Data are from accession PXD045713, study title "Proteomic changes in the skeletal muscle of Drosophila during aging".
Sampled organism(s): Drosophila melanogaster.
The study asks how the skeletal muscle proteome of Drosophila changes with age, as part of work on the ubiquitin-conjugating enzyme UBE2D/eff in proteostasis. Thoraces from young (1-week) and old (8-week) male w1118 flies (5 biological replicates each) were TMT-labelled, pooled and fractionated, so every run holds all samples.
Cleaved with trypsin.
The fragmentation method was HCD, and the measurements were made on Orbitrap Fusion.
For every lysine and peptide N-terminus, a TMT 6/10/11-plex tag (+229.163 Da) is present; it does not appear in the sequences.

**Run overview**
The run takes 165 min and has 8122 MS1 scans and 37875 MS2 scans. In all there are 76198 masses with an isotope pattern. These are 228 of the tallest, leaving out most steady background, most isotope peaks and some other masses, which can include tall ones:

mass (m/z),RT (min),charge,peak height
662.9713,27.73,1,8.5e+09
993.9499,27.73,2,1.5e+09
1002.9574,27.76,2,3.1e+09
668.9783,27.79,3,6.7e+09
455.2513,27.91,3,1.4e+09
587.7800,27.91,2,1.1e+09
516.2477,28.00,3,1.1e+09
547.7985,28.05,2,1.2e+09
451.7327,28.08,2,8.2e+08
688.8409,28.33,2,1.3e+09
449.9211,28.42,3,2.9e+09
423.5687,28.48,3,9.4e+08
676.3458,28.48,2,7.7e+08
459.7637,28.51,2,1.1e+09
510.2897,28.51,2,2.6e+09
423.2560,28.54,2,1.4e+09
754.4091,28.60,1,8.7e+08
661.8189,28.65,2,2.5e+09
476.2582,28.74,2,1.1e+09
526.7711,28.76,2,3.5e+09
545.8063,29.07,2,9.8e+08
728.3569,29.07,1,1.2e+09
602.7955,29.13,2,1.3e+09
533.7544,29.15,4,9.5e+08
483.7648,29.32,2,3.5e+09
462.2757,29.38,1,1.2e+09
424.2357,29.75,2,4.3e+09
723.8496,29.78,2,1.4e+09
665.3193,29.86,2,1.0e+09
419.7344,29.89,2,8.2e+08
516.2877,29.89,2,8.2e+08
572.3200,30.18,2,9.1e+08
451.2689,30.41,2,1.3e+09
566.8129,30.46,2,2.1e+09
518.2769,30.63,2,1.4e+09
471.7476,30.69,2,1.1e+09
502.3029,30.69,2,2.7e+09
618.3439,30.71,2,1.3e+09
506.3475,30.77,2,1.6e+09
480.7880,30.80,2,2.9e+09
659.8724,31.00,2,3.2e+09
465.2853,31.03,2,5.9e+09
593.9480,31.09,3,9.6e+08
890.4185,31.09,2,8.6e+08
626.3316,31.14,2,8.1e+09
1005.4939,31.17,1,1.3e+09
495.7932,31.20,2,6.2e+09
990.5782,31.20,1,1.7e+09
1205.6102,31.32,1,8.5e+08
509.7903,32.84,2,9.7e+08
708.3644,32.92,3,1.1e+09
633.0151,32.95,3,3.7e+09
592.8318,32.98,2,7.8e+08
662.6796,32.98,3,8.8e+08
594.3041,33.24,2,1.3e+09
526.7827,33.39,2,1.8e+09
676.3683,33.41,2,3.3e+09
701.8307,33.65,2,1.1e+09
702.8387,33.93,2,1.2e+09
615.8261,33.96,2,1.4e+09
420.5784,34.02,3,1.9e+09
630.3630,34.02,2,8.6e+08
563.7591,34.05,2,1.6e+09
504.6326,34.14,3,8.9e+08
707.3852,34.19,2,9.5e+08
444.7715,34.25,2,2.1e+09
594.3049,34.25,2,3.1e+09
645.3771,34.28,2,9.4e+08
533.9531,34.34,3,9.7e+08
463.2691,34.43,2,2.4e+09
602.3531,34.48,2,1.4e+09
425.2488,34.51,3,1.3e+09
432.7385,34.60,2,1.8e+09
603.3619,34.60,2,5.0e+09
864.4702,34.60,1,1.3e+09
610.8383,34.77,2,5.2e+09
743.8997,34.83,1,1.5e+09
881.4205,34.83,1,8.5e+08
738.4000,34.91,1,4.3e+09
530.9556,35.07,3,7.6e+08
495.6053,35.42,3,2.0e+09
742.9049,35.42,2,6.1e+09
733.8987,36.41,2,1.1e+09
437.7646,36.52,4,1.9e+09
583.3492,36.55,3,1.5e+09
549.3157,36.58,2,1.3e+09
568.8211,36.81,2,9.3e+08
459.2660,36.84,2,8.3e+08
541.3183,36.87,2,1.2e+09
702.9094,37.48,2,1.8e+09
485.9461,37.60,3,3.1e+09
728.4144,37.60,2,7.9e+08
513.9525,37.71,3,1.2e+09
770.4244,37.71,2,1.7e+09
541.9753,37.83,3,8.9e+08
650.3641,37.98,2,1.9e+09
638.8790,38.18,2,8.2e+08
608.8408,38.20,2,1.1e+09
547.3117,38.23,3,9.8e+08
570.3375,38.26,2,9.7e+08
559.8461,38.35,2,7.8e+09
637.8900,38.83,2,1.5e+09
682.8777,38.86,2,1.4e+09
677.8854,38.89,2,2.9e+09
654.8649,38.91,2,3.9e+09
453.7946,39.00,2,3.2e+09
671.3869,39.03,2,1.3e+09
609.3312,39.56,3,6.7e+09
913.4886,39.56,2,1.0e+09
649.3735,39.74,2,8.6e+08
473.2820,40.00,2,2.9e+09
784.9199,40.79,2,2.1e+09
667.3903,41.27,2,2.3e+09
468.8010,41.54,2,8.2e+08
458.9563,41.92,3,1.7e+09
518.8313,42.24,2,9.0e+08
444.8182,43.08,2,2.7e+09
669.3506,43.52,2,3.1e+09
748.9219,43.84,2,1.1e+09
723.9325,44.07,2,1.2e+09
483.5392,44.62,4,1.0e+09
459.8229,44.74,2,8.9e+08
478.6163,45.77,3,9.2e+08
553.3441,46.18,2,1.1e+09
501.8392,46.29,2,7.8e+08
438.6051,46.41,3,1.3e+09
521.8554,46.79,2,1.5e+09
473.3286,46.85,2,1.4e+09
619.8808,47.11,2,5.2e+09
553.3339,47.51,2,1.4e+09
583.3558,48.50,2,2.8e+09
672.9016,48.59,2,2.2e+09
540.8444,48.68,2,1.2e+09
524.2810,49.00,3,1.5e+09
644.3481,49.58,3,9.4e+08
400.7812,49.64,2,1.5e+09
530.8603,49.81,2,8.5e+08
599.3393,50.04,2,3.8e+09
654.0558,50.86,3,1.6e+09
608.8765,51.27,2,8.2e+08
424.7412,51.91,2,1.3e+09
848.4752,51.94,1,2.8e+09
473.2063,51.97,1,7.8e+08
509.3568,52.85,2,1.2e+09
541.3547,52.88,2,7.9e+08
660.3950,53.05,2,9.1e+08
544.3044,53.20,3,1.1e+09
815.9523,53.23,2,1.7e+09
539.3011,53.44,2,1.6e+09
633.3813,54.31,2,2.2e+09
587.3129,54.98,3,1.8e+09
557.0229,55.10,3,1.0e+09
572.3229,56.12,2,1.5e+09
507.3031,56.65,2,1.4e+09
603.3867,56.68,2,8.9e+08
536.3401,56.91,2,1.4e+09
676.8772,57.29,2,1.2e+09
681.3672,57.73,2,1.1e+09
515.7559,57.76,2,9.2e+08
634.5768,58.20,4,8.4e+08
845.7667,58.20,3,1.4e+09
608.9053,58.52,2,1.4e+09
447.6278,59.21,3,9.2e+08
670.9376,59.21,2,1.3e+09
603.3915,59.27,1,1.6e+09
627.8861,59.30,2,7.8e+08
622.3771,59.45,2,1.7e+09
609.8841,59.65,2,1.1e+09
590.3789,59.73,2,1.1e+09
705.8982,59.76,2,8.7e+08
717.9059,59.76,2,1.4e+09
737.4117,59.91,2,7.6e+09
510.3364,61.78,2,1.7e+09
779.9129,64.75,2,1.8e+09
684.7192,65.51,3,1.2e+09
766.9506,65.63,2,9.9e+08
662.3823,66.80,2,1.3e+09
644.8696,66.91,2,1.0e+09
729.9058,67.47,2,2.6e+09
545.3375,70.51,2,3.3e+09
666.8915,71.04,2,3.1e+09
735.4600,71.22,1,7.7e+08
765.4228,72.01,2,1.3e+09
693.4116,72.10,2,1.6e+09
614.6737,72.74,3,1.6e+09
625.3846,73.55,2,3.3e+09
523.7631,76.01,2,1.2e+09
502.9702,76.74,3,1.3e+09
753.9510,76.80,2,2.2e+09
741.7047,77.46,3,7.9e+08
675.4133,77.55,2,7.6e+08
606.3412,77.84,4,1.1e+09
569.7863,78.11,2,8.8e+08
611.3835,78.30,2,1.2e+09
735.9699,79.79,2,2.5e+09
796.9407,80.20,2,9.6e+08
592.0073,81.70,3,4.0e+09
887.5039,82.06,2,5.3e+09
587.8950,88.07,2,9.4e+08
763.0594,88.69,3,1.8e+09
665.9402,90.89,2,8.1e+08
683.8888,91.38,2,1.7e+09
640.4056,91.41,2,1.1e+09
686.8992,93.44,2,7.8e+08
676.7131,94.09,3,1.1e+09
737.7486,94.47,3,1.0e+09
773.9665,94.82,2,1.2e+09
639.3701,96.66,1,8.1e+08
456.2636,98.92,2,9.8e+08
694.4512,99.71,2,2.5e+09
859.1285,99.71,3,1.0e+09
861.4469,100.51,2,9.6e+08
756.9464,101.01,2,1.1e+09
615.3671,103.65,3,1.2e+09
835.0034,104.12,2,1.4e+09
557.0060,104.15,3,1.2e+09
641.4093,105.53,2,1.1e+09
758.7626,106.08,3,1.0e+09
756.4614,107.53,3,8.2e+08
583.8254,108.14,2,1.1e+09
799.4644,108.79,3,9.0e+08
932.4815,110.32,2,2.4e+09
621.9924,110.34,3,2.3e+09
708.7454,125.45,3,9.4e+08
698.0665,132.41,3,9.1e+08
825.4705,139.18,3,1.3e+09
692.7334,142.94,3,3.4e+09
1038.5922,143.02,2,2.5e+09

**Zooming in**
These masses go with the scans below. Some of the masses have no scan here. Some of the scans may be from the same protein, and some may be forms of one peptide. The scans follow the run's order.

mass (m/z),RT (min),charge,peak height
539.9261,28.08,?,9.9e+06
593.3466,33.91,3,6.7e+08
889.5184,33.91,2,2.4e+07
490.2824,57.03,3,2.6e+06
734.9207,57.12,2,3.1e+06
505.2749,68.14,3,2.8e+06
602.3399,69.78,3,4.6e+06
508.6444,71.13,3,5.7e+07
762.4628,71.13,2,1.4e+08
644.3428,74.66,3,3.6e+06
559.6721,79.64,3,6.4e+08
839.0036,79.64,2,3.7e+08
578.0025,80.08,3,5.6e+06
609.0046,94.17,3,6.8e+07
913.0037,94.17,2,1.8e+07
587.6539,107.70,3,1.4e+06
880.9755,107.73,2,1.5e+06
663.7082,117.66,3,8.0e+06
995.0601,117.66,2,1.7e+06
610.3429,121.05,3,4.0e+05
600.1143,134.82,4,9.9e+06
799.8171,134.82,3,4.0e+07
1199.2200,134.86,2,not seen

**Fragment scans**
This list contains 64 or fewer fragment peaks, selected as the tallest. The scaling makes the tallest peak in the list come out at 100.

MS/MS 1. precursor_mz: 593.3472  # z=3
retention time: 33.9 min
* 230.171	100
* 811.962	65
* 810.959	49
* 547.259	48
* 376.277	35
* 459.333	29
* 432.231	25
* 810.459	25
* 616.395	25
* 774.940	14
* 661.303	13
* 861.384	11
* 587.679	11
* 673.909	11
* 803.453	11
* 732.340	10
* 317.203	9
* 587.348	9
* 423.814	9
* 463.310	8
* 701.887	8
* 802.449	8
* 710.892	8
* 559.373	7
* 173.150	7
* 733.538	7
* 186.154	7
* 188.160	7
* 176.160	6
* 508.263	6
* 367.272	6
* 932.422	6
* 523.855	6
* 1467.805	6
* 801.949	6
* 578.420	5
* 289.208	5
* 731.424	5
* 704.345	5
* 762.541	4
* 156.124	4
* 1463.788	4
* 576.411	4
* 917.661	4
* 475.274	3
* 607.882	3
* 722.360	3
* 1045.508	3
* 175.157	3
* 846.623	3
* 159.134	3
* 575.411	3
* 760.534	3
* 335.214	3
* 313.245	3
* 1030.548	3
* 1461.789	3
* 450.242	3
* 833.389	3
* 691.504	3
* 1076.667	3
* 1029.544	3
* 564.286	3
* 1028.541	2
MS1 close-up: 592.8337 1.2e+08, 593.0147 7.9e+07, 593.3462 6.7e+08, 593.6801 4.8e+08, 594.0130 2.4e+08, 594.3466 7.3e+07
Top candidate: SDDNAEALKK, 99%
Protein: Adenylate kinase 2 (Ak2, Q9U915)
Fragment matches:
| m/z | ion |
|---|---|
| 230.17 | tag ion |
| 547.26 | b3 |
| 376.28 | y1 |
| 459.33 | y4(2+) |
| 432.23 | b2 |
| 616.40 | y7(2+) |
| 661.30 | b4 |
| 861.38 | b6 |
| 587.68 | precursor-NH3(3+) |
| 673.91 | y8(2+) |
| 732.34 | b5 |
| 317.20 | b1 |
| 587.35 | precursor-H2O(3+) |
| 423.81 | y3(2+) |
| 701.89 | b9(2+) |
| 559.37 | y6(2+) |
| 733.54 | y2 |
| 367.27 | y2(2+) |
| 932.42 | b7 |
| 523.86 | y5(2+) |
| 289.21 | a1 |
| 731.42 | y9(2+) |
| 704.35 | a5 |
| 917.66 | y4 |
| 607.88 | y7-NH3(2+) |
| 1045.51 | b8 |
| 846.62 | y3 |
| 833.39 | a6 |

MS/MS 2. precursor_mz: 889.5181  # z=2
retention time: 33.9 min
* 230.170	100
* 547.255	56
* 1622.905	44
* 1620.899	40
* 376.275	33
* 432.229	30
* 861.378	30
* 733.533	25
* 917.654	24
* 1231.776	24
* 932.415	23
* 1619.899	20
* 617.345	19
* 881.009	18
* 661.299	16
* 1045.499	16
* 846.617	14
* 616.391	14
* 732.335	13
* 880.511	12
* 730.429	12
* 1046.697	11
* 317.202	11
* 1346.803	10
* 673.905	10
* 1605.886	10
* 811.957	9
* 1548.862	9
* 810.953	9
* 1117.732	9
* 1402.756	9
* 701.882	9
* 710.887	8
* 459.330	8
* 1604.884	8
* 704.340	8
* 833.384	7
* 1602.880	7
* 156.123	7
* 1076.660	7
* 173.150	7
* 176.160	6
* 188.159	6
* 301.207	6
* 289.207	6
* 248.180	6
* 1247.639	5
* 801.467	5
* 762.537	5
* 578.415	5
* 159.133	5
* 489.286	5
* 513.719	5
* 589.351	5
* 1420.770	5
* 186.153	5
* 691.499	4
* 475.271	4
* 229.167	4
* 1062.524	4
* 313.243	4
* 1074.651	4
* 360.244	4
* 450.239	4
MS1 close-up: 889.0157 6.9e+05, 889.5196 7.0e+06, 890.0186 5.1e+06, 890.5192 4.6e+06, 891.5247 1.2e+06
Same neutral mass as scan 1, in a different charge state and at about the same time. Recurring here: scan 1's b8, b9(2+), y1, y2, y3, y4, y7(2+) and y8(2+).
Top candidate: SDDNAEALKK, 99%
Protein: Adenylate kinase 2 (Ak2, Q9U915)
Fragment matches:
| m/z | ion |
|---|---|
| 230.17 | tag ion |
| 547.26 | b3 |
| 376.28 | y1 |
| 432.23 | b2 |
| 861.38 | b6 |
| 733.53 | y2 |
| 917.65 | y4 |
| 1231.78 | y7 |
| 932.42 | b7 |
| 881.01 | precursor-NH3(2+) |
| 661.30 | b4 |
| 1045.50 | b8 |
| 846.62 | y3 |
| 616.39 | y7(2+) |
| 732.34 | b5 |
| 880.51 | precursor-H2O(2+) |
| 1046.70 | y5 |
| 317.20 | b1 |
| 1346.80 | y8 |
| 673.91 | y8(2+) |
| 1117.73 | y6 |
| 1402.76 | b9 |
| 701.88 | b9(2+) |
| 704.34 | a5 |
| 833.38 | a6 |
| 289.21 | a1 |

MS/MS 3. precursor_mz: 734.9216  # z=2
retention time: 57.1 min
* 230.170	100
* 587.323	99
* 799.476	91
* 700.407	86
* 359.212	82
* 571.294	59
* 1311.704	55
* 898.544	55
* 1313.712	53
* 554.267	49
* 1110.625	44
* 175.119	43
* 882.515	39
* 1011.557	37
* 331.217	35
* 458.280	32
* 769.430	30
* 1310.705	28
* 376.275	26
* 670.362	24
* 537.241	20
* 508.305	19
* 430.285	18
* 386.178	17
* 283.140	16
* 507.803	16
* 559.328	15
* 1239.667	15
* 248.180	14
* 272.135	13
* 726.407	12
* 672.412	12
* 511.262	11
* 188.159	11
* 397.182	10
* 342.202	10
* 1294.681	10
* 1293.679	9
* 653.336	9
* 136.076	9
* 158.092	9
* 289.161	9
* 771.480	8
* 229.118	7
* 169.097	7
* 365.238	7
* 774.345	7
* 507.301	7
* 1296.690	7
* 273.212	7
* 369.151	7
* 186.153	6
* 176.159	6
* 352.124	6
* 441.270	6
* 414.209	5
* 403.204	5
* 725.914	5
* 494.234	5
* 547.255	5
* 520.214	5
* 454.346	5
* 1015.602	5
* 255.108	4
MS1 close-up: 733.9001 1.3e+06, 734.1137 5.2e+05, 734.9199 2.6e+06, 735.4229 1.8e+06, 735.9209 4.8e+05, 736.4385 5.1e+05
Top candidate: EVEIVVPANNR, 99%
Protein: LD24355p (Dmel\CG3163, Q9W1C8)
Fragment matches:
| m/z | ion |
|---|---|
| 230.17 | tag ion |
| 587.32 | b3 |
| 799.48 | b5 |
| 700.41 | b4 |
| 359.21 | b1 |
| 571.29 | y5 |
| 898.54 | b6 |
| 554.27 | y5-NH3 |
| 1110.63 | y10 |
| 175.12 | y1 |
| 882.52 | y8 |
| 1011.56 | y9 |
| 331.22 | a1 |
| 458.28 | b2 |
| 769.43 | y7 |
| 670.36 | y6 |
| 430.29 | a2 |
| 386.18 | y3-NH3 |
| 283.14 | int PAN |
| 559.33 | a3 |
| 272.14 | y2-NH3 |
| 726.41 | precursor-NH3(2+) |
| 672.41 | a4 |
| 397.18 | int PANN |
| 342.20 | int VEI |
| 653.34 | y6-NH3 |
| 158.09 | y1-NH3 |
| 289.16 | y2 |
| 771.48 | a5 |
| 229.12 | int VE |
| 169.10 | int PA |
| 441.27 | int VEIV |
| 403.20 | y3 |
| 725.91 | precursor-H2O(2+) |

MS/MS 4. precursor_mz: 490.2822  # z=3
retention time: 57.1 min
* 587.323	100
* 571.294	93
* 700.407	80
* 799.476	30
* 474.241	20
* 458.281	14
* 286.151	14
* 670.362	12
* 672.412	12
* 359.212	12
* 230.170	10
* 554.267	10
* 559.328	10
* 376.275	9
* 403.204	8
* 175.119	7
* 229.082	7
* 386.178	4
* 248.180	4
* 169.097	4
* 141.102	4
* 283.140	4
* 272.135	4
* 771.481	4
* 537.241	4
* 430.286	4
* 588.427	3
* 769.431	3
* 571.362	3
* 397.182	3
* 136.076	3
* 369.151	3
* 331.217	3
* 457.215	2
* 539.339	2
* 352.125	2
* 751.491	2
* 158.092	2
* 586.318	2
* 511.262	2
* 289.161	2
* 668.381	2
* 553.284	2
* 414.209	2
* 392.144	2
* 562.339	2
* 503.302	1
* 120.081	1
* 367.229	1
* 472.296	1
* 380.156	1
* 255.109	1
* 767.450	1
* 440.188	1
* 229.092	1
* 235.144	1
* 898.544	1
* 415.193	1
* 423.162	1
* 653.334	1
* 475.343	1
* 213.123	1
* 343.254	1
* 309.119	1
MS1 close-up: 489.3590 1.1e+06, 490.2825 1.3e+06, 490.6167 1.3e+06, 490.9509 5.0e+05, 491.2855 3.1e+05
Same neutral mass as scan 3, in a different charge state and at about the same time. Shared peaks include scan 3's b5, b6, y1, y2, y3, y5, y6 and y7.
Top candidate: EVEIVVPANNR, 99%
Protein: LD24355p (Dmel\CG3163, Q9W1C8)
Fragment matches:
| m/z | ion |
|---|---|
| 587.32 | b3 |
| 571.29 | y5 |
| 700.41 | b4 |
| 799.48 | b5 |
| 474.24 | y4 |
| 458.28 | b2 |
| 286.15 | y5(2+) |
| 670.36 | y6 |
| 672.41 | a4 |
| 359.21 | b1 |
| 230.17 | tag ion |
| 554.27 | y5-NH3 |
| 559.33 | a3 |
| 403.20 | y3 |
| 175.12 | y1 |
| 386.18 | y3-NH3 |
| 169.10 | int PA |
| 141.10 | int PA-CO |
| 283.14 | int PAN |
| 272.14 | y2-NH3 |
| 771.48 | a5 |
| 430.29 | a2 |
| 769.43 | y7 |
| 397.18 | int PANN |
| 331.22 | a1 |
| 457.22 | y4-NH3 |
| 158.09 | y1-NH3 |
| 289.16 | y2 |
| 229.09 | int NN |
| 898.54 | b6 |
| 653.33 | y6-NH3 |

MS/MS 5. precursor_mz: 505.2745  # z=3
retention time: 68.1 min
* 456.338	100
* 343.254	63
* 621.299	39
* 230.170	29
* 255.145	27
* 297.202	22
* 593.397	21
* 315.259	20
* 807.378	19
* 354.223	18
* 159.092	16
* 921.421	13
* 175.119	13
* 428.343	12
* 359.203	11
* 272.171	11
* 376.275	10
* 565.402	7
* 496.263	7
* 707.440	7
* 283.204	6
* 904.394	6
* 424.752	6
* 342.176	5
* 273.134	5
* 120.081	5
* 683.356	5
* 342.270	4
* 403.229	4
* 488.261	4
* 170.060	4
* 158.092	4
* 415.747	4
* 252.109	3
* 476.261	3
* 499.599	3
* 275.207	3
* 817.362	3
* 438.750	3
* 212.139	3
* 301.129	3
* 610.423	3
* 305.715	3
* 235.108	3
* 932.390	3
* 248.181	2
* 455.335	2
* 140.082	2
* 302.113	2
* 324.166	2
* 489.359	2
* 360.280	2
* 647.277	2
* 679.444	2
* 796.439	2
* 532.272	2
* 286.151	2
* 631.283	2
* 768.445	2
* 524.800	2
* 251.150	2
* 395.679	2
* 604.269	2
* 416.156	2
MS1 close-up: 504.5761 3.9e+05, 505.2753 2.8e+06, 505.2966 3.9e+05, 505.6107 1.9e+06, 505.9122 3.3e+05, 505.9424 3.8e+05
Top candidate: IIHNWDFSPR, 99%
Protein: Differentially expressed in FDCP 8 homolog (DEF8, Q9VTT9)
Fragment matches:
| m/z | ion |
|---|---|
| 456.34 | b2 |
| 343.25 | b1 |
| 621.30 | y5 |
| 230.17 | tag ion |
| 255.15 | y2-NH3 |
| 297.20 | b3(2+) |
| 593.40 | b3 |
| 315.26 | a1 |
| 807.38 | y6 |
| 354.22 | b4(2+) |
| 159.09 | Imm-W |
| 921.42 | y7 |
| 175.12 | y1 |
| 428.34 | a2 |
| 359.20 | y3 |
| 272.17 | y2 |
| 565.40 | a3 |
| 496.26 | b6-NH3(2+) |
| 707.44 | b4 |
| 904.39 | y7-NH3 |
| 342.18 | y3-NH3 |
| 273.13 | int NW-CO |
| 120.08 | Imm-F |
| 488.26 | y4-H2O |
| 158.09 | y1-NH3 |
| 252.11 | int HN |
| 499.60 | precursor-NH3(3+) |
| 438.75 | b5-NH3(2+) |
| 301.13 | int NW |
| 235.11 | int FS |
| 302.11 | int WD |
| 679.44 | a4 |
| 251.15 | int IH |
| 395.68 | y6-NH3(2+) |
| 604.27 | y5-NH3 |
| 416.16 | int NWD |

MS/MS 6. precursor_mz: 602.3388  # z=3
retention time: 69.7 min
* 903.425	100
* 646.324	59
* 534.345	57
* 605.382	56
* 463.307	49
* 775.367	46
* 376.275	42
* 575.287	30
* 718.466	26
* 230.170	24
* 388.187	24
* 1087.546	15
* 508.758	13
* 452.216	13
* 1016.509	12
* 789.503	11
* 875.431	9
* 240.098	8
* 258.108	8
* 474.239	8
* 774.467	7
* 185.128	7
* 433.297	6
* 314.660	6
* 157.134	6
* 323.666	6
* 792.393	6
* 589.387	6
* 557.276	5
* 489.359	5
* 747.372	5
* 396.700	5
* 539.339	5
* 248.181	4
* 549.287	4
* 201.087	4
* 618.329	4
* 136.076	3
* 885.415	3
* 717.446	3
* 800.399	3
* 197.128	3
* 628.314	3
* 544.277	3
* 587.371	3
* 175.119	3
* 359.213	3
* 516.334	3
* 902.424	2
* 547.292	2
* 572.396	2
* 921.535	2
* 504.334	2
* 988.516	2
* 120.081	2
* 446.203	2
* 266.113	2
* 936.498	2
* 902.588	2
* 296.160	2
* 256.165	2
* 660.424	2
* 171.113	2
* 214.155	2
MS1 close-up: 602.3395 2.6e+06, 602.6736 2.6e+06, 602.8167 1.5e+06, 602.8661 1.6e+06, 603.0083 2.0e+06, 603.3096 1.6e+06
Top candidate: EDTAEQLALAASK, 99%
Protein: LD21924p (Dmel\CG9300, Q9VW10)
Fragment matches:
| m/z | ion |
|---|---|
| 903.43 | b6 |
| 646.32 | b4 |
| 534.35 | y3 |
| 605.38 | y4 |
| 463.31 | y2 |
| 775.37 | b5 |
| 376.28 | y1 |
| 575.29 | b3 |
| 718.47 | y5 |
| 230.17 | tag ion |
| 1087.55 | b8 |
| 1016.51 | b7 |
| 789.50 | y6 |
| 875.43 | a6 |
| 240.10 | int EQ-H2O |
| 258.11 | int EQ |
| 474.24 | b2 |
| 185.13 | int LA |
| 157.13 | int LA-CO |
| 557.28 | b3-H2O |
| 747.37 | a5 |
| 201.09 | int AE |
| 618.33 | a4 |
| 885.42 | b6-H2O |
| 628.31 | b4-H2O |
| 587.37 | y4-H2O |
| 359.21 | b1 |
| 516.33 | y3-H2O |
| 547.29 | a3 |
| 988.52 | a7 |
| 902.59 | y7 |
| 256.17 | int ALA |

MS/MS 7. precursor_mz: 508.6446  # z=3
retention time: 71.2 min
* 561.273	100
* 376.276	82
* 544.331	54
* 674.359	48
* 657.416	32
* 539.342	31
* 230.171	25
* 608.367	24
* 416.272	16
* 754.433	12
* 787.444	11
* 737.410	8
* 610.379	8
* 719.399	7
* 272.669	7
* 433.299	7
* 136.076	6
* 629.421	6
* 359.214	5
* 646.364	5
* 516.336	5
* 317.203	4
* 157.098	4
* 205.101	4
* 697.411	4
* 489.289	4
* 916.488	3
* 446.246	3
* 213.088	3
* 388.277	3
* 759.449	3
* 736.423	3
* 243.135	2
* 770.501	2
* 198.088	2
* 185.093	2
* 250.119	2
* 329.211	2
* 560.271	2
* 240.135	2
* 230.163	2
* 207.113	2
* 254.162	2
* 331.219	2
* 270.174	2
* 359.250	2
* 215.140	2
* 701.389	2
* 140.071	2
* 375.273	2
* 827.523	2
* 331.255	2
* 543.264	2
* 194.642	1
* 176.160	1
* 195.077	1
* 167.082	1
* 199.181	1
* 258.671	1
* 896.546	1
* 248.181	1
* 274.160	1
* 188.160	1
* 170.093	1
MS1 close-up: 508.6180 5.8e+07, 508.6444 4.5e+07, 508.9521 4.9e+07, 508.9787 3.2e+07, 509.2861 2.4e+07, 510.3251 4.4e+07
Top candidate: SVQLLGSAYK, 99%
Protein: Synaptotagmin 1 (Syt1, P21521)
Fragment matches:
| m/z | ion |
|---|---|
| 376.28 | y1 |
| 544.33 | b3 |
| 657.42 | b4 |
| 539.34 | y2 |
| 230.17 | tag ion |
| 416.27 | b2 |
| 754.43 | y5 |
| 737.41 | y5-NH3 |
| 610.38 | y3 |
| 136.08 | Imm-Y |
| 629.42 | a4 |
| 516.34 | a3 |
| 317.20 | b1 |
| 697.41 | y4 |
| 388.28 | a2 |
| 736.42 | y5-H2O |
| 770.50 | b5 |
| 270.17 | y2(2+) |
| 359.25 | y1-NH3 |
| 827.52 | b6 |
| 896.55 | b7-H2O |
Likely co-fragmented peptide: ESDLLETMK, 3+, precursor 508.62. Ions: b2 446.25, b3 561.27, y3 608.37, b4 674.36, b5 787.44, b6 916.49

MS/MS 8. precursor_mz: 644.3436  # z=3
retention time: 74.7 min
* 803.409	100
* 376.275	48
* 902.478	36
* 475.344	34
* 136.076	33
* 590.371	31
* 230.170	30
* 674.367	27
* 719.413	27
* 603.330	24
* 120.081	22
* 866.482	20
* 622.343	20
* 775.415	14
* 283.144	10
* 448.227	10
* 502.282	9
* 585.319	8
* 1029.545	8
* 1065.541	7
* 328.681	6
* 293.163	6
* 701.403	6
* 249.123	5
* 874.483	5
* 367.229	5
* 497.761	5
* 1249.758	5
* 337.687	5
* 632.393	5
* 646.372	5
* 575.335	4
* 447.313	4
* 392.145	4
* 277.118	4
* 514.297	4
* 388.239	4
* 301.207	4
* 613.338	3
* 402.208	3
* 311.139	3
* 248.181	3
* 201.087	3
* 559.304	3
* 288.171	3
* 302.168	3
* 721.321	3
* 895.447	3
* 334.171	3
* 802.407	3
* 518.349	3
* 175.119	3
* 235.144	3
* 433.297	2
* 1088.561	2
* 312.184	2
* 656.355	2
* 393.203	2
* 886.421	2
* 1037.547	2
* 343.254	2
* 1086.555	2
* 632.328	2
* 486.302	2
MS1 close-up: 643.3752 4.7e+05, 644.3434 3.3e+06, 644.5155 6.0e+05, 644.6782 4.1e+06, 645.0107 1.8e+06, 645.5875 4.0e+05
Top candidate: ASNTAEVYFEDVK, 99%
Protein: Very long-chain specific acyl-CoA dehydrogenase, mitochondrial (CG7461-RB, C9QPI7)
Fragment matches:
| m/z | ion |
|---|---|
| 803.41 | b6 |
| 376.28 | y1 |
| 902.48 | b7 |
| 475.34 | y2 |
| 136.08 | Imm-Y |
| 590.37 | y3 |
| 230.17 | tag ion |
| 674.37 | b5 |
| 719.41 | y4 |
| 603.33 | b4 |
| 120.08 | Imm-F |
| 866.48 | y5 |
| 775.42 | a6 |
| 283.14 | int YF-CO |
| 502.28 | b3 |
| 585.32 | b4-H2O |
| 1029.55 | y6 |
| 1065.54 | b8 |
| 701.40 | y4-H2O |
| 249.12 | int FE-CO |
| 874.48 | a7 |
| 646.37 | a5 |
| 575.34 | a4 |
| 392.15 | int FED |
| 277.12 | int FE |
| 388.24 | b2 |
| 301.21 | b1 |
| 311.14 | int YF |
| 201.09 | int AE |
| 656.36 | b5-H2O |
| 1037.55 | a8 |

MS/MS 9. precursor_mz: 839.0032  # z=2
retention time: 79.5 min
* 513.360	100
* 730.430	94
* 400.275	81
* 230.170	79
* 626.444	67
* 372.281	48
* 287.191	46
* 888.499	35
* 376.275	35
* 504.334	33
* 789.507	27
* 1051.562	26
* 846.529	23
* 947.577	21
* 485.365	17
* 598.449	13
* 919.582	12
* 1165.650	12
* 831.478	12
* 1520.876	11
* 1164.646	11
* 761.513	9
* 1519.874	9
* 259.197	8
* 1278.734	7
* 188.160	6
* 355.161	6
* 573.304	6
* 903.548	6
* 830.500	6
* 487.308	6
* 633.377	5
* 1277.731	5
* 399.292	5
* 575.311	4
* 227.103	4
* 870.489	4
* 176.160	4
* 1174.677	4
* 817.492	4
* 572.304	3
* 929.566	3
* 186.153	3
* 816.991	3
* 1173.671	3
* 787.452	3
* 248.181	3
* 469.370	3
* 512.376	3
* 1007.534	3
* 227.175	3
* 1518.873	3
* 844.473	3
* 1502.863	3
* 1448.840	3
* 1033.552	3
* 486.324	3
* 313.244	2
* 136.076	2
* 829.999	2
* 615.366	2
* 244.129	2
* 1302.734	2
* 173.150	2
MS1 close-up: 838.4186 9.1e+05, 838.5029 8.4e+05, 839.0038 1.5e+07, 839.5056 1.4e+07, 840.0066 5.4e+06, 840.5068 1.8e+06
Top candidate: GILLYGTPEQK, 99%
Protein: Very long-chain specific acyl-CoA dehydrogenase, mitochondrial (CG7461-RB, C9QPI7)
Fragment matches:
| m/z | ion |
|---|---|
| 513.36 | b3 |
| 730.43 | y4 |
| 400.28 | b2 |
| 230.17 | tag ion |
| 626.44 | b4 |
| 372.28 | a2 |
| 287.19 | b1 |
| 888.50 | y6 |
| 376.28 | y1 |
| 504.33 | y2 |
| 789.51 | b5 |
| 1051.56 | y7 |
| 846.53 | b6 |
| 947.58 | b7 |
| 485.37 | a3 |
| 598.45 | a4 |
| 919.58 | a7 |
| 1165.65 | y8+i |
| 831.48 | y5 |
| 1164.65 | y8 |
| 761.51 | a5 |
| 259.20 | a1 |
| 1278.73 | y9+i |
| 355.16 | int PEQ |
| 487.31 | y2-NH3 |
| 633.38 | y3 |
| 1277.73 | y9 |
| 227.10 | int PE |
| 870.49 | y6-H2O |
| 1174.68 | b9+i |
| 929.57 | b7-H2O |
| 1173.67 | b9 |
| 227.18 | int IL |
| 1033.55 | y7-H2O |
| 486.32 | y2-H2O |
| 136.08 | Imm-Y |
| 830.00 | precursor-H2O(2+) |
| 615.37 | y3-H2O |

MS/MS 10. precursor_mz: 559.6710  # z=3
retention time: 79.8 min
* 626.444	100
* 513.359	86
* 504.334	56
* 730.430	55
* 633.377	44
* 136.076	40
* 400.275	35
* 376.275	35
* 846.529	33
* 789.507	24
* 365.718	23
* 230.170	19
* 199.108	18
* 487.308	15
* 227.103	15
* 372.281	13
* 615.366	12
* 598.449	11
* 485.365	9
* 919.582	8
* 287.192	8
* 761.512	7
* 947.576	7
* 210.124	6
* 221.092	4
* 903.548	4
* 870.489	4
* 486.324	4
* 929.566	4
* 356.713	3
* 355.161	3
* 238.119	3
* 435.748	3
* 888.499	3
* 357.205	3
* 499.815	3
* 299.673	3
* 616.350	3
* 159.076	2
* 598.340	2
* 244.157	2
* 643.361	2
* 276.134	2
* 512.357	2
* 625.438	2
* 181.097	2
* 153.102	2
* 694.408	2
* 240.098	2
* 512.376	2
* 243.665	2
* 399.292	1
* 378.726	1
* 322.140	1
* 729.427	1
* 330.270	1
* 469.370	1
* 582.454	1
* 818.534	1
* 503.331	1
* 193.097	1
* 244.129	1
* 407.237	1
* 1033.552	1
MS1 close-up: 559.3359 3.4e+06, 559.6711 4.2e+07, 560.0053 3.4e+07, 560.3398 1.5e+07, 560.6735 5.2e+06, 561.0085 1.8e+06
Same neutral mass as scan 9, at another charge and at about the same time. Shared peaks include scan 9's b5, b6, b7, y1, y2, y3, y4 and y6.
Top candidate: GILLYGTPEQK, 99%
Protein: Very long-chain specific acyl-CoA dehydrogenase, mitochondrial (CG7461-RB, C9QPI7)
Fragment matches:
| m/z | ion |
|---|---|
| 626.44 | b4 |
| 513.36 | b3 |
| 504.33 | y2 |
| 730.43 | y4 |
| 633.38 | y3 |
| 136.08 | Imm-Y |
| 400.28 | b2 |
| 376.28 | y1 |
| 846.53 | b6 |
| 789.51 | b5 |
| 365.72 | y4(2+) |
| 230.17 | tag ion |
| 199.11 | int TP |
| 487.31 | y2-NH3 |
| 227.10 | int PE |
| 372.28 | a2 |
| 615.37 | y3-H2O |
| 598.45 | a4 |
| 485.37 | a3 |
| 919.58 | a7 |
| 287.19 | b1 |
| 761.51 | a5 |
| 947.58 | b7 |
| 221.09 | int YG |
| 870.49 | y6-H2O |
| 486.32 | y2-H2O |
| 929.57 | b7-H2O |
| 356.71 | y4-H2O(2+) |
| 355.16 | int PEQ |
| 435.75 | y6-H2O(2+) |
| 888.50 | y6 |
| 357.21 | y4-NH3(2+) |
| 616.35 | y3-NH3 |
| 159.08 | int GT |
| 244.16 | y2-NH3(2+) |
| 181.10 | int TP-H2O |
| 322.14 | int YGT |
| 818.53 | a6 |
| 193.10 | int YG-CO |
| 407.24 | y5-H2O(2+) |
| 1033.55 | y7-H2O |

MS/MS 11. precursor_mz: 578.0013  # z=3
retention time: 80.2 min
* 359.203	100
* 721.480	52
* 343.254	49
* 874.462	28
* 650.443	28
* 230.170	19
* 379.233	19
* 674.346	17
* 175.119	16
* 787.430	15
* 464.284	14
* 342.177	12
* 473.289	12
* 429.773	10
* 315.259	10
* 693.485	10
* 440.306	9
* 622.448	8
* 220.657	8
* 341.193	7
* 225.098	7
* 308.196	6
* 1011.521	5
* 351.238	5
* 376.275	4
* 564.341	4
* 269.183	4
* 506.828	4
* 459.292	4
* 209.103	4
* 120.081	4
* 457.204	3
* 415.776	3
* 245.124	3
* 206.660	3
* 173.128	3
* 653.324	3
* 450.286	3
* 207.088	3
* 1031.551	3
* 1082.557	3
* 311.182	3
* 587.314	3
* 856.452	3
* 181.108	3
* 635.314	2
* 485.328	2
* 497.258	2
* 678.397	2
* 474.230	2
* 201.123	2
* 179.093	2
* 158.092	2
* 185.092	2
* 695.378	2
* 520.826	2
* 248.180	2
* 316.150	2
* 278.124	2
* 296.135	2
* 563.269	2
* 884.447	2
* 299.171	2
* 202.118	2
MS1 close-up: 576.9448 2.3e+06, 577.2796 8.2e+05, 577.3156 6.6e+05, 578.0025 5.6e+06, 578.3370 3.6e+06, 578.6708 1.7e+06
Top candidate: LPPLAHSISIDPSR, 99%
Protein: GEO04367p1 (Dmel\CG2147, Q9W3H5)
Fragment matches:
| m/z | ion |
|---|---|
| 359.20 | y3 |
| 721.48 | b5 |
| 343.25 | b1 |
| 874.46 | y8 |
| 650.44 | b4 |
| 230.17 | tag ion |
| 379.23 | int PPLA |
| 674.35 | y6 |
| 175.12 | y1 |
| 787.43 | y7 |
| 464.28 | b7-H2O(2+) |
| 342.18 | y3-NH3 |
| 473.29 | b7(2+) |
| 429.77 | b6(2+) |
| 315.26 | a1 |
| 693.49 | a5 |
| 440.31 | b2 |
| 622.45 | a4 |
| 341.19 | y3-H2O |
| 225.10 | int HS |
| 308.20 | int PPL |
| 1011.52 | y9 |
| 564.34 | b9-H2O(2+) |
| 209.10 | int AH |
| 457.20 | y4-NH3 |
| 245.12 | y2-NH3 |
| 173.13 | int SI-CO |
| 207.09 | int HS-H2O |
| 1082.56 | y10 |
| 587.31 | y5 |
| 856.45 | y8-H2O |
| 181.11 | int AH-CO |
| 497.26 | y9-H2O(2+) |
| 678.40 | b11-H2O(2+) |
| 474.23 | y4 |
| 201.12 | int SI |
| 158.09 | y1-NH3 |
| 185.09 | int PS |
| 695.38 | y13(2+) |
| 520.83 | b8-H2O(2+) |
| 316.15 | int SID |
| 278.12 | int AHS-H2O |
| 296.14 | int AHS |

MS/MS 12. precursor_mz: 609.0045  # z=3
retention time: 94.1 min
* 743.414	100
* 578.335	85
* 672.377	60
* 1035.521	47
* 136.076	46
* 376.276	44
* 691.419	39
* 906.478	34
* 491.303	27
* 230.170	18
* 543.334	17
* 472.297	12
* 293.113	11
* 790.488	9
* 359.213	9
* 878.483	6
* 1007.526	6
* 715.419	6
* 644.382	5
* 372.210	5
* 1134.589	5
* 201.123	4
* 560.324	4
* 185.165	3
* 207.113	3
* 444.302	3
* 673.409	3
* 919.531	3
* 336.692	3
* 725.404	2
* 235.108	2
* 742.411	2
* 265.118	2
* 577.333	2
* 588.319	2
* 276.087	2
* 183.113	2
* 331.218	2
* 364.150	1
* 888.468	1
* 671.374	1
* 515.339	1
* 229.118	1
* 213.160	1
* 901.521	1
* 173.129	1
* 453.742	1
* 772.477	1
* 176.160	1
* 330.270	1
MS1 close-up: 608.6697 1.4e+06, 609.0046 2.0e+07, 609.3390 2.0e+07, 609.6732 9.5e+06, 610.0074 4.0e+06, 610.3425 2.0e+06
Top candidate: EIAEAYEVLSDK, 99%
Protein: DnaJ protein homolog 1 (DnaJ-1, Q24133)
Fragment matches:
| m/z | ion |
|---|---|
| 743.41 | b5 |
| 578.34 | y3 |
| 672.38 | b4 |
| 1035.52 | b7 |
| 136.08 | Imm-Y |
| 376.28 | y1 |
| 691.42 | y4 |
| 906.48 | b6 |
| 491.30 | y2 |
| 230.17 | tag ion |
| 543.33 | b3 |
| 472.30 | b2 |
| 293.11 | int YE |
| 790.49 | y5 |
| 359.21 | b1 |
| 878.48 | a6 |
| 1007.53 | a7 |
| 715.42 | a5 |
| 644.38 | a4 |
| 1134.59 | b8 |
| 201.12 | int LS |
| 560.32 | y3-H2O |
| 185.17 | int VL-CO |
| 207.11 | int AY-CO |
| 444.30 | a2 |
| 673.41 | y4-H2O |
| 919.53 | y6 |
| 725.40 | b5-H2O |
| 235.11 | int AY |
| 265.12 | int YE-CO |
| 183.11 | int LS-H2O |
| 331.22 | a1 |
| 364.15 | int EAY |
| 888.47 | b6-H2O |
| 515.34 | a3 |
| 229.12 | int EV |
| 213.16 | int VL |
| 901.52 | y6-H2O |
| 173.13 | int LS-CO |
| 772.48 | y5-H2O |

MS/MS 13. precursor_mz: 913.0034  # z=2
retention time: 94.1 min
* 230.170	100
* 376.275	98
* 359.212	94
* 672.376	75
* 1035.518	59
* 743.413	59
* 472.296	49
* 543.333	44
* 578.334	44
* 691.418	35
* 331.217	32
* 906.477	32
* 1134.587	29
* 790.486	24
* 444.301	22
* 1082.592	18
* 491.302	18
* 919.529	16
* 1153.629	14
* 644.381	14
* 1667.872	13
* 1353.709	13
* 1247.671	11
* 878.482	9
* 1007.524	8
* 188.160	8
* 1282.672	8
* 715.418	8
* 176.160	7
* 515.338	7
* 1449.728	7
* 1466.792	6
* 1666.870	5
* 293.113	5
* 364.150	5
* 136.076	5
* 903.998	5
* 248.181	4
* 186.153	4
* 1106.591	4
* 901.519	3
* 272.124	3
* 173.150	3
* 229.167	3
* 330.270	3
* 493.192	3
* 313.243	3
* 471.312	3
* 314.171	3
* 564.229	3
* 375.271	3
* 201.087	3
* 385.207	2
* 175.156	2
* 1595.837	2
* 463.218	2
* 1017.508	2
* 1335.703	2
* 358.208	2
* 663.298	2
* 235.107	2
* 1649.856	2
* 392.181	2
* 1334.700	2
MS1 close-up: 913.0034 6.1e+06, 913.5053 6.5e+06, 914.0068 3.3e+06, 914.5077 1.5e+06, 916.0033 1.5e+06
Same neutral mass as scan 12, in a different charge state and at about the same time. Recurring here: scan 12's b7, b8, y1, y2, y3, y4, y5 and y6.
Top candidate: EIAEAYEVLSDK, 99%
Protein: DnaJ protein homolog 1 (DnaJ-1, Q24133)
Fragment matches:
| m/z | ion |
|---|---|
| 230.17 | tag ion |
| 376.28 | y1 |
| 359.21 | b1 |
| 672.38 | b4 |
| 1035.52 | b7 |
| 743.41 | b5 |
| 472.30 | b2 |
| 543.33 | b3 |
| 578.33 | y3 |
| 691.42 | y4 |
| 331.22 | a1 |
| 906.48 | b6 |
| 1134.59 | b8 |
| 790.49 | y5 |
| 444.30 | a2 |
| 1082.59 | y7 |
| 491.30 | y2 |
| 919.53 | y6 |
| 1153.63 | y8 |
| 644.38 | a4 |
| 1353.71 | y10 |
| 1247.67 | b9 |
| 878.48 | a6 |
| 1007.52 | a7 |
| 1282.67 | y9 |
| 715.42 | a5 |
| 515.34 | a3 |
| 1449.73 | b11 |
| 1466.79 | y11 |
| 293.11 | int YE |
| 364.15 | int EAY |
| 136.08 | Imm-Y |
| 904.00 | precursor-H2O(2+) |
| 1106.59 | a8 |
| 901.52 | y6-H2O |
| 272.12 | int AEA |
| 493.19 | int EAYE |
| 314.17 | int IAE |
| 201.09 | int AE |
| 385.21 | int IAEA |
| 463.22 | int AYEV |
| 1017.51 | b7-H2O |
| 1335.70 | y10-H2O |
| 235.11 | int AY |
| 392.18 | int YEV |
| 1334.70 | b10 |

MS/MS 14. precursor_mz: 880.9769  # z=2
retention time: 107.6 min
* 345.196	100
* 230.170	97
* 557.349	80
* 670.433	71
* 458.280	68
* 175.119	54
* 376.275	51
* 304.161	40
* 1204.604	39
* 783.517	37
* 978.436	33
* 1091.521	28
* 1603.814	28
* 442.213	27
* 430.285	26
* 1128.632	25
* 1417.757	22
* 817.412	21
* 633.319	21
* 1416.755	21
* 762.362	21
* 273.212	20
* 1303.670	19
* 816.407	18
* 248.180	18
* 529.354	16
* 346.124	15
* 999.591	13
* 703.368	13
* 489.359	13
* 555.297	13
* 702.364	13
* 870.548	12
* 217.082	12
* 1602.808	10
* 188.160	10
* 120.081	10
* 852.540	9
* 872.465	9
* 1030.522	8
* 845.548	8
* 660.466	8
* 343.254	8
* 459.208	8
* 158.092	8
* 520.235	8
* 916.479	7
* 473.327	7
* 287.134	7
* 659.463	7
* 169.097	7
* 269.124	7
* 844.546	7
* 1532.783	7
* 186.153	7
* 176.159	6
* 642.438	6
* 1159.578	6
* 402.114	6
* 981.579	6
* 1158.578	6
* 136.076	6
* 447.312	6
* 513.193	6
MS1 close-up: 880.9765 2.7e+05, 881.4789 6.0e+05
Top candidate: DLVLLSEELSEER, 99%
Protein: Differentially expressed in FDCP 8 homolog (DEF8, Q9VTT9)
Fragment matches:
| m/z | ion |
|---|---|
| 345.20 | b1 |
| 230.17 | tag ion |
| 557.35 | b3 |
| 670.43 | b4 |
| 458.28 | b2 |
| 175.12 | y1 |
| 304.16 | y2 |
| 1204.60 | y10 |
| 783.52 | b5 |
| 978.44 | y8 |
| 1091.52 | y9 |
| 430.29 | a2 |
| 1128.63 | b8 |
| 1417.76 | y12+i |
| 633.32 | y5 |
| 1416.76 | y12 |
| 762.36 | y6 |
| 1303.67 | y11 |
| 529.35 | a3 |
| 346.12 | int SEE |
| 999.59 | b7 |
| 870.55 | b6 |
| 217.08 | int SE |
| 852.54 | b6-H2O |
| 872.47 | precursor-NH3(2+) |
| 459.21 | int LSEE |
| 158.09 | y1-NH3 |
| 520.24 | y4 |
| 287.13 | y2-NH3 |
| 642.44 | a4 |
| 981.58 | b7-H2O |

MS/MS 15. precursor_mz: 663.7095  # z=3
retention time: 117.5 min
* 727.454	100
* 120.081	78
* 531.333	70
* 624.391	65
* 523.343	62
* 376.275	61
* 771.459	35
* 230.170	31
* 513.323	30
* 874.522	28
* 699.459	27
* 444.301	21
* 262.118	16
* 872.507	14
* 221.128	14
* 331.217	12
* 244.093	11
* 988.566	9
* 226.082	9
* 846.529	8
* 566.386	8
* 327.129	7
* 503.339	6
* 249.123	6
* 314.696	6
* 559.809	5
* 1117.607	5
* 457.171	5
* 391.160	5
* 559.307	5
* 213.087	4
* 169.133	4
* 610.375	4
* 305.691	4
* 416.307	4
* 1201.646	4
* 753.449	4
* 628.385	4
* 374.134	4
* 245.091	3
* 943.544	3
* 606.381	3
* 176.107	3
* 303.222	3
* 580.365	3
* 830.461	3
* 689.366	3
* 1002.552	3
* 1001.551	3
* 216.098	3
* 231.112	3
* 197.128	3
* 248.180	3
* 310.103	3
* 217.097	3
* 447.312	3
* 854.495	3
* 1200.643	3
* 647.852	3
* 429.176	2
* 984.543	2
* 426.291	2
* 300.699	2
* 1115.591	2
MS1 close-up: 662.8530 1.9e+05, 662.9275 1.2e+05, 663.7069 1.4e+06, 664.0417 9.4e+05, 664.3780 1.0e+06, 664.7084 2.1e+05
Top candidate: TLSPVFNETFTFK, 99%
Protein: Synaptotagmin 1 (Syt1, P21521)
Fragment matches:
| m/z | ion |
|---|---|
| 727.45 | b5 |
| 120.08 | Imm-F |
| 531.33 | b3 |
| 624.39 | y3 |
| 523.34 | y2 |
| 376.28 | y1 |
| 771.46 | y4 |
| 230.17 | tag ion |
| 513.32 | b3-H2O |
| 874.52 | b6 |
| 699.46 | a5 |
| 444.30 | b2 |
| 262.12 | int FN |
| 872.51 | y5 |
| 221.13 | int TF-CO |
| 331.22 | b1 |
| 244.09 | int NE |
| 988.57 | b7 |
| 226.08 | int NE-H2O |
| 846.53 | a6 |
| 503.34 | a3 |
| 249.12 | int TF |
| 1117.61 | b8 |
| 391.16 | int FNE |
| 169.13 | int PV-CO |
| 610.38 | b4-H2O |
| 416.31 | a2 |
| 753.45 | y4-H2O |
| 628.39 | b4 |
| 606.38 | y3-H2O |
| 303.22 | a1 |
| 1002.55 | y6+i |
| 1001.55 | y6 |
| 216.10 | int NE-CO |
| 231.11 | int TF-H2O |
| 197.13 | int PV |
| 854.50 | y5-H2O |
| 1200.64 | b9-H2O |
| 426.29 | b2-H2O |
| 1115.59 | y7 |

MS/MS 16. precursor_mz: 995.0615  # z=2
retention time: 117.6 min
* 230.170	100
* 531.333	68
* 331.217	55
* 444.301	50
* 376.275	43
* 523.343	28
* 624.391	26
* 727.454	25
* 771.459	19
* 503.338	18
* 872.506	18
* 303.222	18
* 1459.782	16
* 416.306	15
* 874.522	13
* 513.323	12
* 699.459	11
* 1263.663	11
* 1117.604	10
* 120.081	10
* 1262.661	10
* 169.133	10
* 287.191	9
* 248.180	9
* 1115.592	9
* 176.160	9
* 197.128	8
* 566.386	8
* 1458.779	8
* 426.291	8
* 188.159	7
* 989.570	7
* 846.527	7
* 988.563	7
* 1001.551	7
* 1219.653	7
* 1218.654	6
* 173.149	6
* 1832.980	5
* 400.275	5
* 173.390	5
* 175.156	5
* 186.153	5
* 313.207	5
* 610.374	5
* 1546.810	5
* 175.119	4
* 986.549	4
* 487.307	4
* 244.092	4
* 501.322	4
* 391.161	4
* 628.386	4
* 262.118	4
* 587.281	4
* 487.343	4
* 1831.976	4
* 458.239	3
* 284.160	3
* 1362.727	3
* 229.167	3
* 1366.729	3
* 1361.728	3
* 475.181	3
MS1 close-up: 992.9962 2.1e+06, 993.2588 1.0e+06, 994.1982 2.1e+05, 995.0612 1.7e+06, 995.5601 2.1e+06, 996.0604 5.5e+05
Same neutral mass as scan 15, in a different charge state and at about the same time. Shared peaks include scan 15's b8, y1, y2, y3, y4, y5, y6 and y7.
Top candidate: TLSPVFNETFTFK, 99%
Protein: Synaptotagmin 1 (Syt1, P21521)
Fragment matches:
| m/z | ion |
|---|---|
| 230.17 | tag ion |
| 531.33 | b3 |
| 331.22 | b1 |
| 444.30 | b2 |
| 376.28 | y1 |
| 523.34 | y2 |
| 624.39 | y3 |
| 727.45 | b5 |
| 771.46 | y4 |
| 503.34 | a3 |
| 872.51 | y5 |
| 303.22 | a1 |
| 416.31 | a2 |
| 874.52 | b6 |
| 513.32 | b3-H2O |
| 699.46 | a5 |
| 1263.66 | y8+i |
| 1117.60 | b8 |
| 120.08 | Imm-F |
| 1262.66 | y8 |
| 169.13 | int PV-CO |
| 1115.59 | y7 |
| 197.13 | int PV |
| 1458.78 | y10 |
| 426.29 | b2-H2O |
| 989.57 | b7+i |
| 846.53 | a6 |
| 988.56 | b7 |
| 1001.55 | y6 |
| 1219.65 | b9+i |
| 1218.65 | b9 |
| 610.37 | b4-H2O |
| 986.55 | precursor-NH3(2+) |
| 244.09 | int NE |
| 391.16 | int FNE |
| 628.39 | b4 |
| 262.12 | int FN |
| 587.28 | int PVFNE |
| 458.24 | int PVFN |
| 284.16 | int SPV |
| 1362.73 | y9+i |
| 1361.73 | y9 |

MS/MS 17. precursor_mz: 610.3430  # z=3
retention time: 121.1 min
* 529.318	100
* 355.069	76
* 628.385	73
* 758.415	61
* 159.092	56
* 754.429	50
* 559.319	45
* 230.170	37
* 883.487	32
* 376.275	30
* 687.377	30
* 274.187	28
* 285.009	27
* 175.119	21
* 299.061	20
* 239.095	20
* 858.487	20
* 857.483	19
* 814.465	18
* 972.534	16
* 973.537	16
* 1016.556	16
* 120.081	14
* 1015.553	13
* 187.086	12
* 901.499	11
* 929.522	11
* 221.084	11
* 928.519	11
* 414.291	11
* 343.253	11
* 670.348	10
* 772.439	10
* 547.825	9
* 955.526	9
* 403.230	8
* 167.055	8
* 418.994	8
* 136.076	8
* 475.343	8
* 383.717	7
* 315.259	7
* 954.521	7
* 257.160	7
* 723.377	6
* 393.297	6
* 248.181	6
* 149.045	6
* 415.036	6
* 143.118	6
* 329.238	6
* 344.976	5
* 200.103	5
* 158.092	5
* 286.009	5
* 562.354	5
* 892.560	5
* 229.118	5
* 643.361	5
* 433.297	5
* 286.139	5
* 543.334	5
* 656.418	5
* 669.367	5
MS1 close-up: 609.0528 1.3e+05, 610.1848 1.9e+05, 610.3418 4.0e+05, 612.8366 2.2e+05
Top candidate: LADVWSAVAQGVEVR, 99%
Protein: HEAT repeat-containing protein 1 homolog (Heatr1, Q9VM75)
Fragment matches:
| m/z | ion |
|---|---|
| 529.32 | b3 |
| 628.39 | b4 |
| 758.42 | y7 |
| 159.09 | Imm-W |
| 559.32 | y5 |
| 230.17 | tag ion |
| 883.49 | b6-H2O |
| 687.38 | y6 |
| 274.19 | y2 |
| 175.12 | y1 |
| 858.49 | y8+i |
| 857.48 | y8 |
| 814.47 | b5 |
| 972.53 | b7 |
| 973.54 | b7+i |
| 1016.56 | y10+i |
| 1015.55 | y10 |
| 901.50 | b6 |
| 929.52 | y9+i |
| 928.52 | y9 |
| 414.29 | b2 |
| 343.25 | b1 |
| 670.35 | y6-NH3 |
| 403.23 | y3 |
| 315.26 | a1 |
| 954.52 | b7-H2O |
| 257.16 | y2-NH3 |
| 200.10 | int AQ |
| 158.09 | y1-NH3 |
| 229.12 | int VE |
| 286.14 | int ADV |
| 669.37 | y6-H2O |

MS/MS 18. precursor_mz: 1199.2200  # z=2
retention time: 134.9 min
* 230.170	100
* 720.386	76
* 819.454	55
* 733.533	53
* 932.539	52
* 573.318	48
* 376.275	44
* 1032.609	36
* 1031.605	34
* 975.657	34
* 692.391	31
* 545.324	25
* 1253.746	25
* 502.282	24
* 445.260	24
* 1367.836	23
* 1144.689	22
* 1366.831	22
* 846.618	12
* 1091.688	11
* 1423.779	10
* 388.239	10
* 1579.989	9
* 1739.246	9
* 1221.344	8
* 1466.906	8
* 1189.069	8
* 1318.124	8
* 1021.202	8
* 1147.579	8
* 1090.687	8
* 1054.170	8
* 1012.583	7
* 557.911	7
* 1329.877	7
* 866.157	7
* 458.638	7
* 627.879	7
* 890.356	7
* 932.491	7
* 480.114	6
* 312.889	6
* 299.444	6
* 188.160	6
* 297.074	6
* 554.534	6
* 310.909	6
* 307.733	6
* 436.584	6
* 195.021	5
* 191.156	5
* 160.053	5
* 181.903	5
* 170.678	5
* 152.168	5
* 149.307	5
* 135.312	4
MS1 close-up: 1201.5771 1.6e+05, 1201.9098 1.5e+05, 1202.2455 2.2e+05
Top candidate: GTGGAFVLVLYDEIKK, 99%
Protein: ADP,ATP carrier protein (sesB, Q26365)
Fragment matches:
| m/z | ion |
|---|---|
| 230.17 | tag ion |
| 720.39 | b6 |
| 819.45 | b7 |
| 733.53 | y2 |
| 932.54 | b8 |
| 573.32 | b5 |
| 376.28 | y1 |
| 1032.61 | b9+i |
| 1031.61 | b9 |
| 975.66 | y4 |
| 692.39 | a6 |
| 545.32 | a5 |
| 1253.75 | y6 |
| 502.28 | b4 |
| 445.26 | b3 |
| 1367.84 | y7+i |
| 1144.69 | b10 |
| 1366.83 | y7 |
| 846.62 | y3 |
| 388.24 | b2 |
| 1090.69 | y5 |

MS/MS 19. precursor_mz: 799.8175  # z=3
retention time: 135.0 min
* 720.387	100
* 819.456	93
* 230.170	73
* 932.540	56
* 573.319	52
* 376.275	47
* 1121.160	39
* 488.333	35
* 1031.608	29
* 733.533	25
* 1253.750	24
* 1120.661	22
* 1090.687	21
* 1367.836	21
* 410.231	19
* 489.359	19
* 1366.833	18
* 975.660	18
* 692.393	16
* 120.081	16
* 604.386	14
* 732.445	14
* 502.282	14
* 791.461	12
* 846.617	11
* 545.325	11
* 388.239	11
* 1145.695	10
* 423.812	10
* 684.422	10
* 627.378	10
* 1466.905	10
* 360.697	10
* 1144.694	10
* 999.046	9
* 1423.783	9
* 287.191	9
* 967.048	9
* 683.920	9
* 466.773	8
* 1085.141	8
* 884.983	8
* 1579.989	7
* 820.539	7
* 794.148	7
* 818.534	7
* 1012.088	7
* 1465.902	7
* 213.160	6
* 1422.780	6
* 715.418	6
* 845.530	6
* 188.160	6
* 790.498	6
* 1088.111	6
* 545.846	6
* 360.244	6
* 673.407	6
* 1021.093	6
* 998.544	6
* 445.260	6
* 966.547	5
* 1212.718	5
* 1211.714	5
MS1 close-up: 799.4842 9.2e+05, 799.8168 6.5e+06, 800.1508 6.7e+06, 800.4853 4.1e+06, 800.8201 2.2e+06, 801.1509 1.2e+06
The same neutral mass as scan 18, at another charge and at about the same time. The peaks in common include scan 18's b10, y1, y2, y3, y4, y5, y6 and y7.
Top candidate: GTGGAFVLVLYDEIKK, 99%
Protein: ADP,ATP carrier protein (sesB, Q26365)
Fragment matches:
| m/z | ion |
|---|---|
| 720.39 | b6 |
| 819.46 | b7 |
| 230.17 | tag ion |
| 932.54 | b8 |
| 573.32 | b5 |
| 376.28 | y1 |
| 488.33 | y4(2+) |
| 1031.61 | b9 |
| 733.53 | y2 |
| 1253.75 | y6 |
| 1090.69 | y5 |
| 1367.84 | y7+i |
| 1366.83 | y7 |
| 975.66 | y4 |
| 692.39 | a6 |
| 120.08 | Imm-F |
| 502.28 | b4 |
| 791.46 | a7 |
| 846.62 | y3 |
| 545.33 | a5 |
| 388.24 | b2 |
| 1145.70 | b10+i |
| 423.81 | y3(2+) |
| 684.42 | y7(2+)+i |
| 627.38 | y6(2+) |
| 1466.91 | y8+i |
| 1144.69 | b10 |
| 1423.78 | b12+i |
| 287.19 | b1 |
| 683.92 | y7(2+) |
| 794.15 | precursor-NH3(3+) |
| 1465.90 | y8 |
| 213.16 | int VL |
| 1422.78 | b12 |
| 715.42 | int DEIK |
| 545.85 | y5(2+) |
| 360.24 | a2 |
| 445.26 | b3 |

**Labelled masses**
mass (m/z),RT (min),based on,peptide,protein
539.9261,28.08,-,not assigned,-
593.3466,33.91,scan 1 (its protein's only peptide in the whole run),SDDNAEALKK,Ak2 (rests on one peptide)
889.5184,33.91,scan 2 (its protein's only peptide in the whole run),SDDNAEALKK,Ak2 (rests on one peptide)
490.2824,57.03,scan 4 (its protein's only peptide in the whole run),EVEIVVPANNR,LD24355p (Q9W1C8) (rests on one peptide)
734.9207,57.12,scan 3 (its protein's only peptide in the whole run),EVEIVVPANNR,LD24355p (Q9W1C8) (rests on one peptide)
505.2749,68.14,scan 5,IIHNWDFSPR,DEF8
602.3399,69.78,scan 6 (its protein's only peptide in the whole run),EDTAEQLALAASK,LD21924p (Q9VW10) (rests on one peptide)
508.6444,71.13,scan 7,SVQLLGSAYK,Syt1
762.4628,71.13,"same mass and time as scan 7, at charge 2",SVQLLGSAYK,Syt1
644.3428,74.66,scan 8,ASNTAEVYFEDVK,"Very long-chain specific acyl-CoA dehydrogenase, mitochondrial (C9QPI7)"
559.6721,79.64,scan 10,GILLYGTPEQK,"Very long-chain specific acyl-CoA dehydrogenase, mitochondrial (C9QPI7)"
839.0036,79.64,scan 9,GILLYGTPEQK,"Very long-chain specific acyl-CoA dehydrogenase, mitochondrial (C9QPI7)"
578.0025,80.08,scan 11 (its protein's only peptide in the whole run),LPPLAHSISIDPSR,GEO04367p1 (Q9W3H5) (rests on one peptide)
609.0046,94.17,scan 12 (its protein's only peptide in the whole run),EIAEAYEVLSDK,DnaJ-1 (rests on one peptide)
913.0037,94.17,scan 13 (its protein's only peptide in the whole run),EIAEAYEVLSDK,DnaJ-1 (rests on one peptide)
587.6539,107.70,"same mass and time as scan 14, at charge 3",DLVLLSEELSEER,DEF8
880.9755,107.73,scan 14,DLVLLSEELSEER,DEF8
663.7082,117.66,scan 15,TLSPVFNETFTFK,Syt1
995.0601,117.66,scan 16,TLSPVFNETFTFK,Syt1
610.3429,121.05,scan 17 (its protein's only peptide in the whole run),LADVWSAVAQGVEVR,Heatr1 (rests on one peptide)
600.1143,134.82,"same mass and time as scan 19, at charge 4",GTGGAFVLVLYDEIKK,sesB
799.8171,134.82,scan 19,GTGGAFVLVLYDEIKK,sesB
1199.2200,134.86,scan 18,GTGGAFVLVLYDEIKK,sesB

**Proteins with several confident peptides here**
- Scans 5 and 14: 2 peptides of Differentially expressed in FDCP 8 homolog (DEF8, Q9VTT9). These scans cover residues 100-112 and 284-293 of its 492 residues.
- Scans 7, 15 and 16: 2 peptides of Synaptotagmin 1 (Syt1, P21521). These scans cover residues 156-165 and 252-264 of its 474 residues.
- Scans 8, 9 and 10: 2 peptides of Very long-chain specific acyl-CoA dehydrogenase, mitochondrial (CG7461-RB, C9QPI7). These scans cover residues 178-188 and 294-306 of its 644 residues.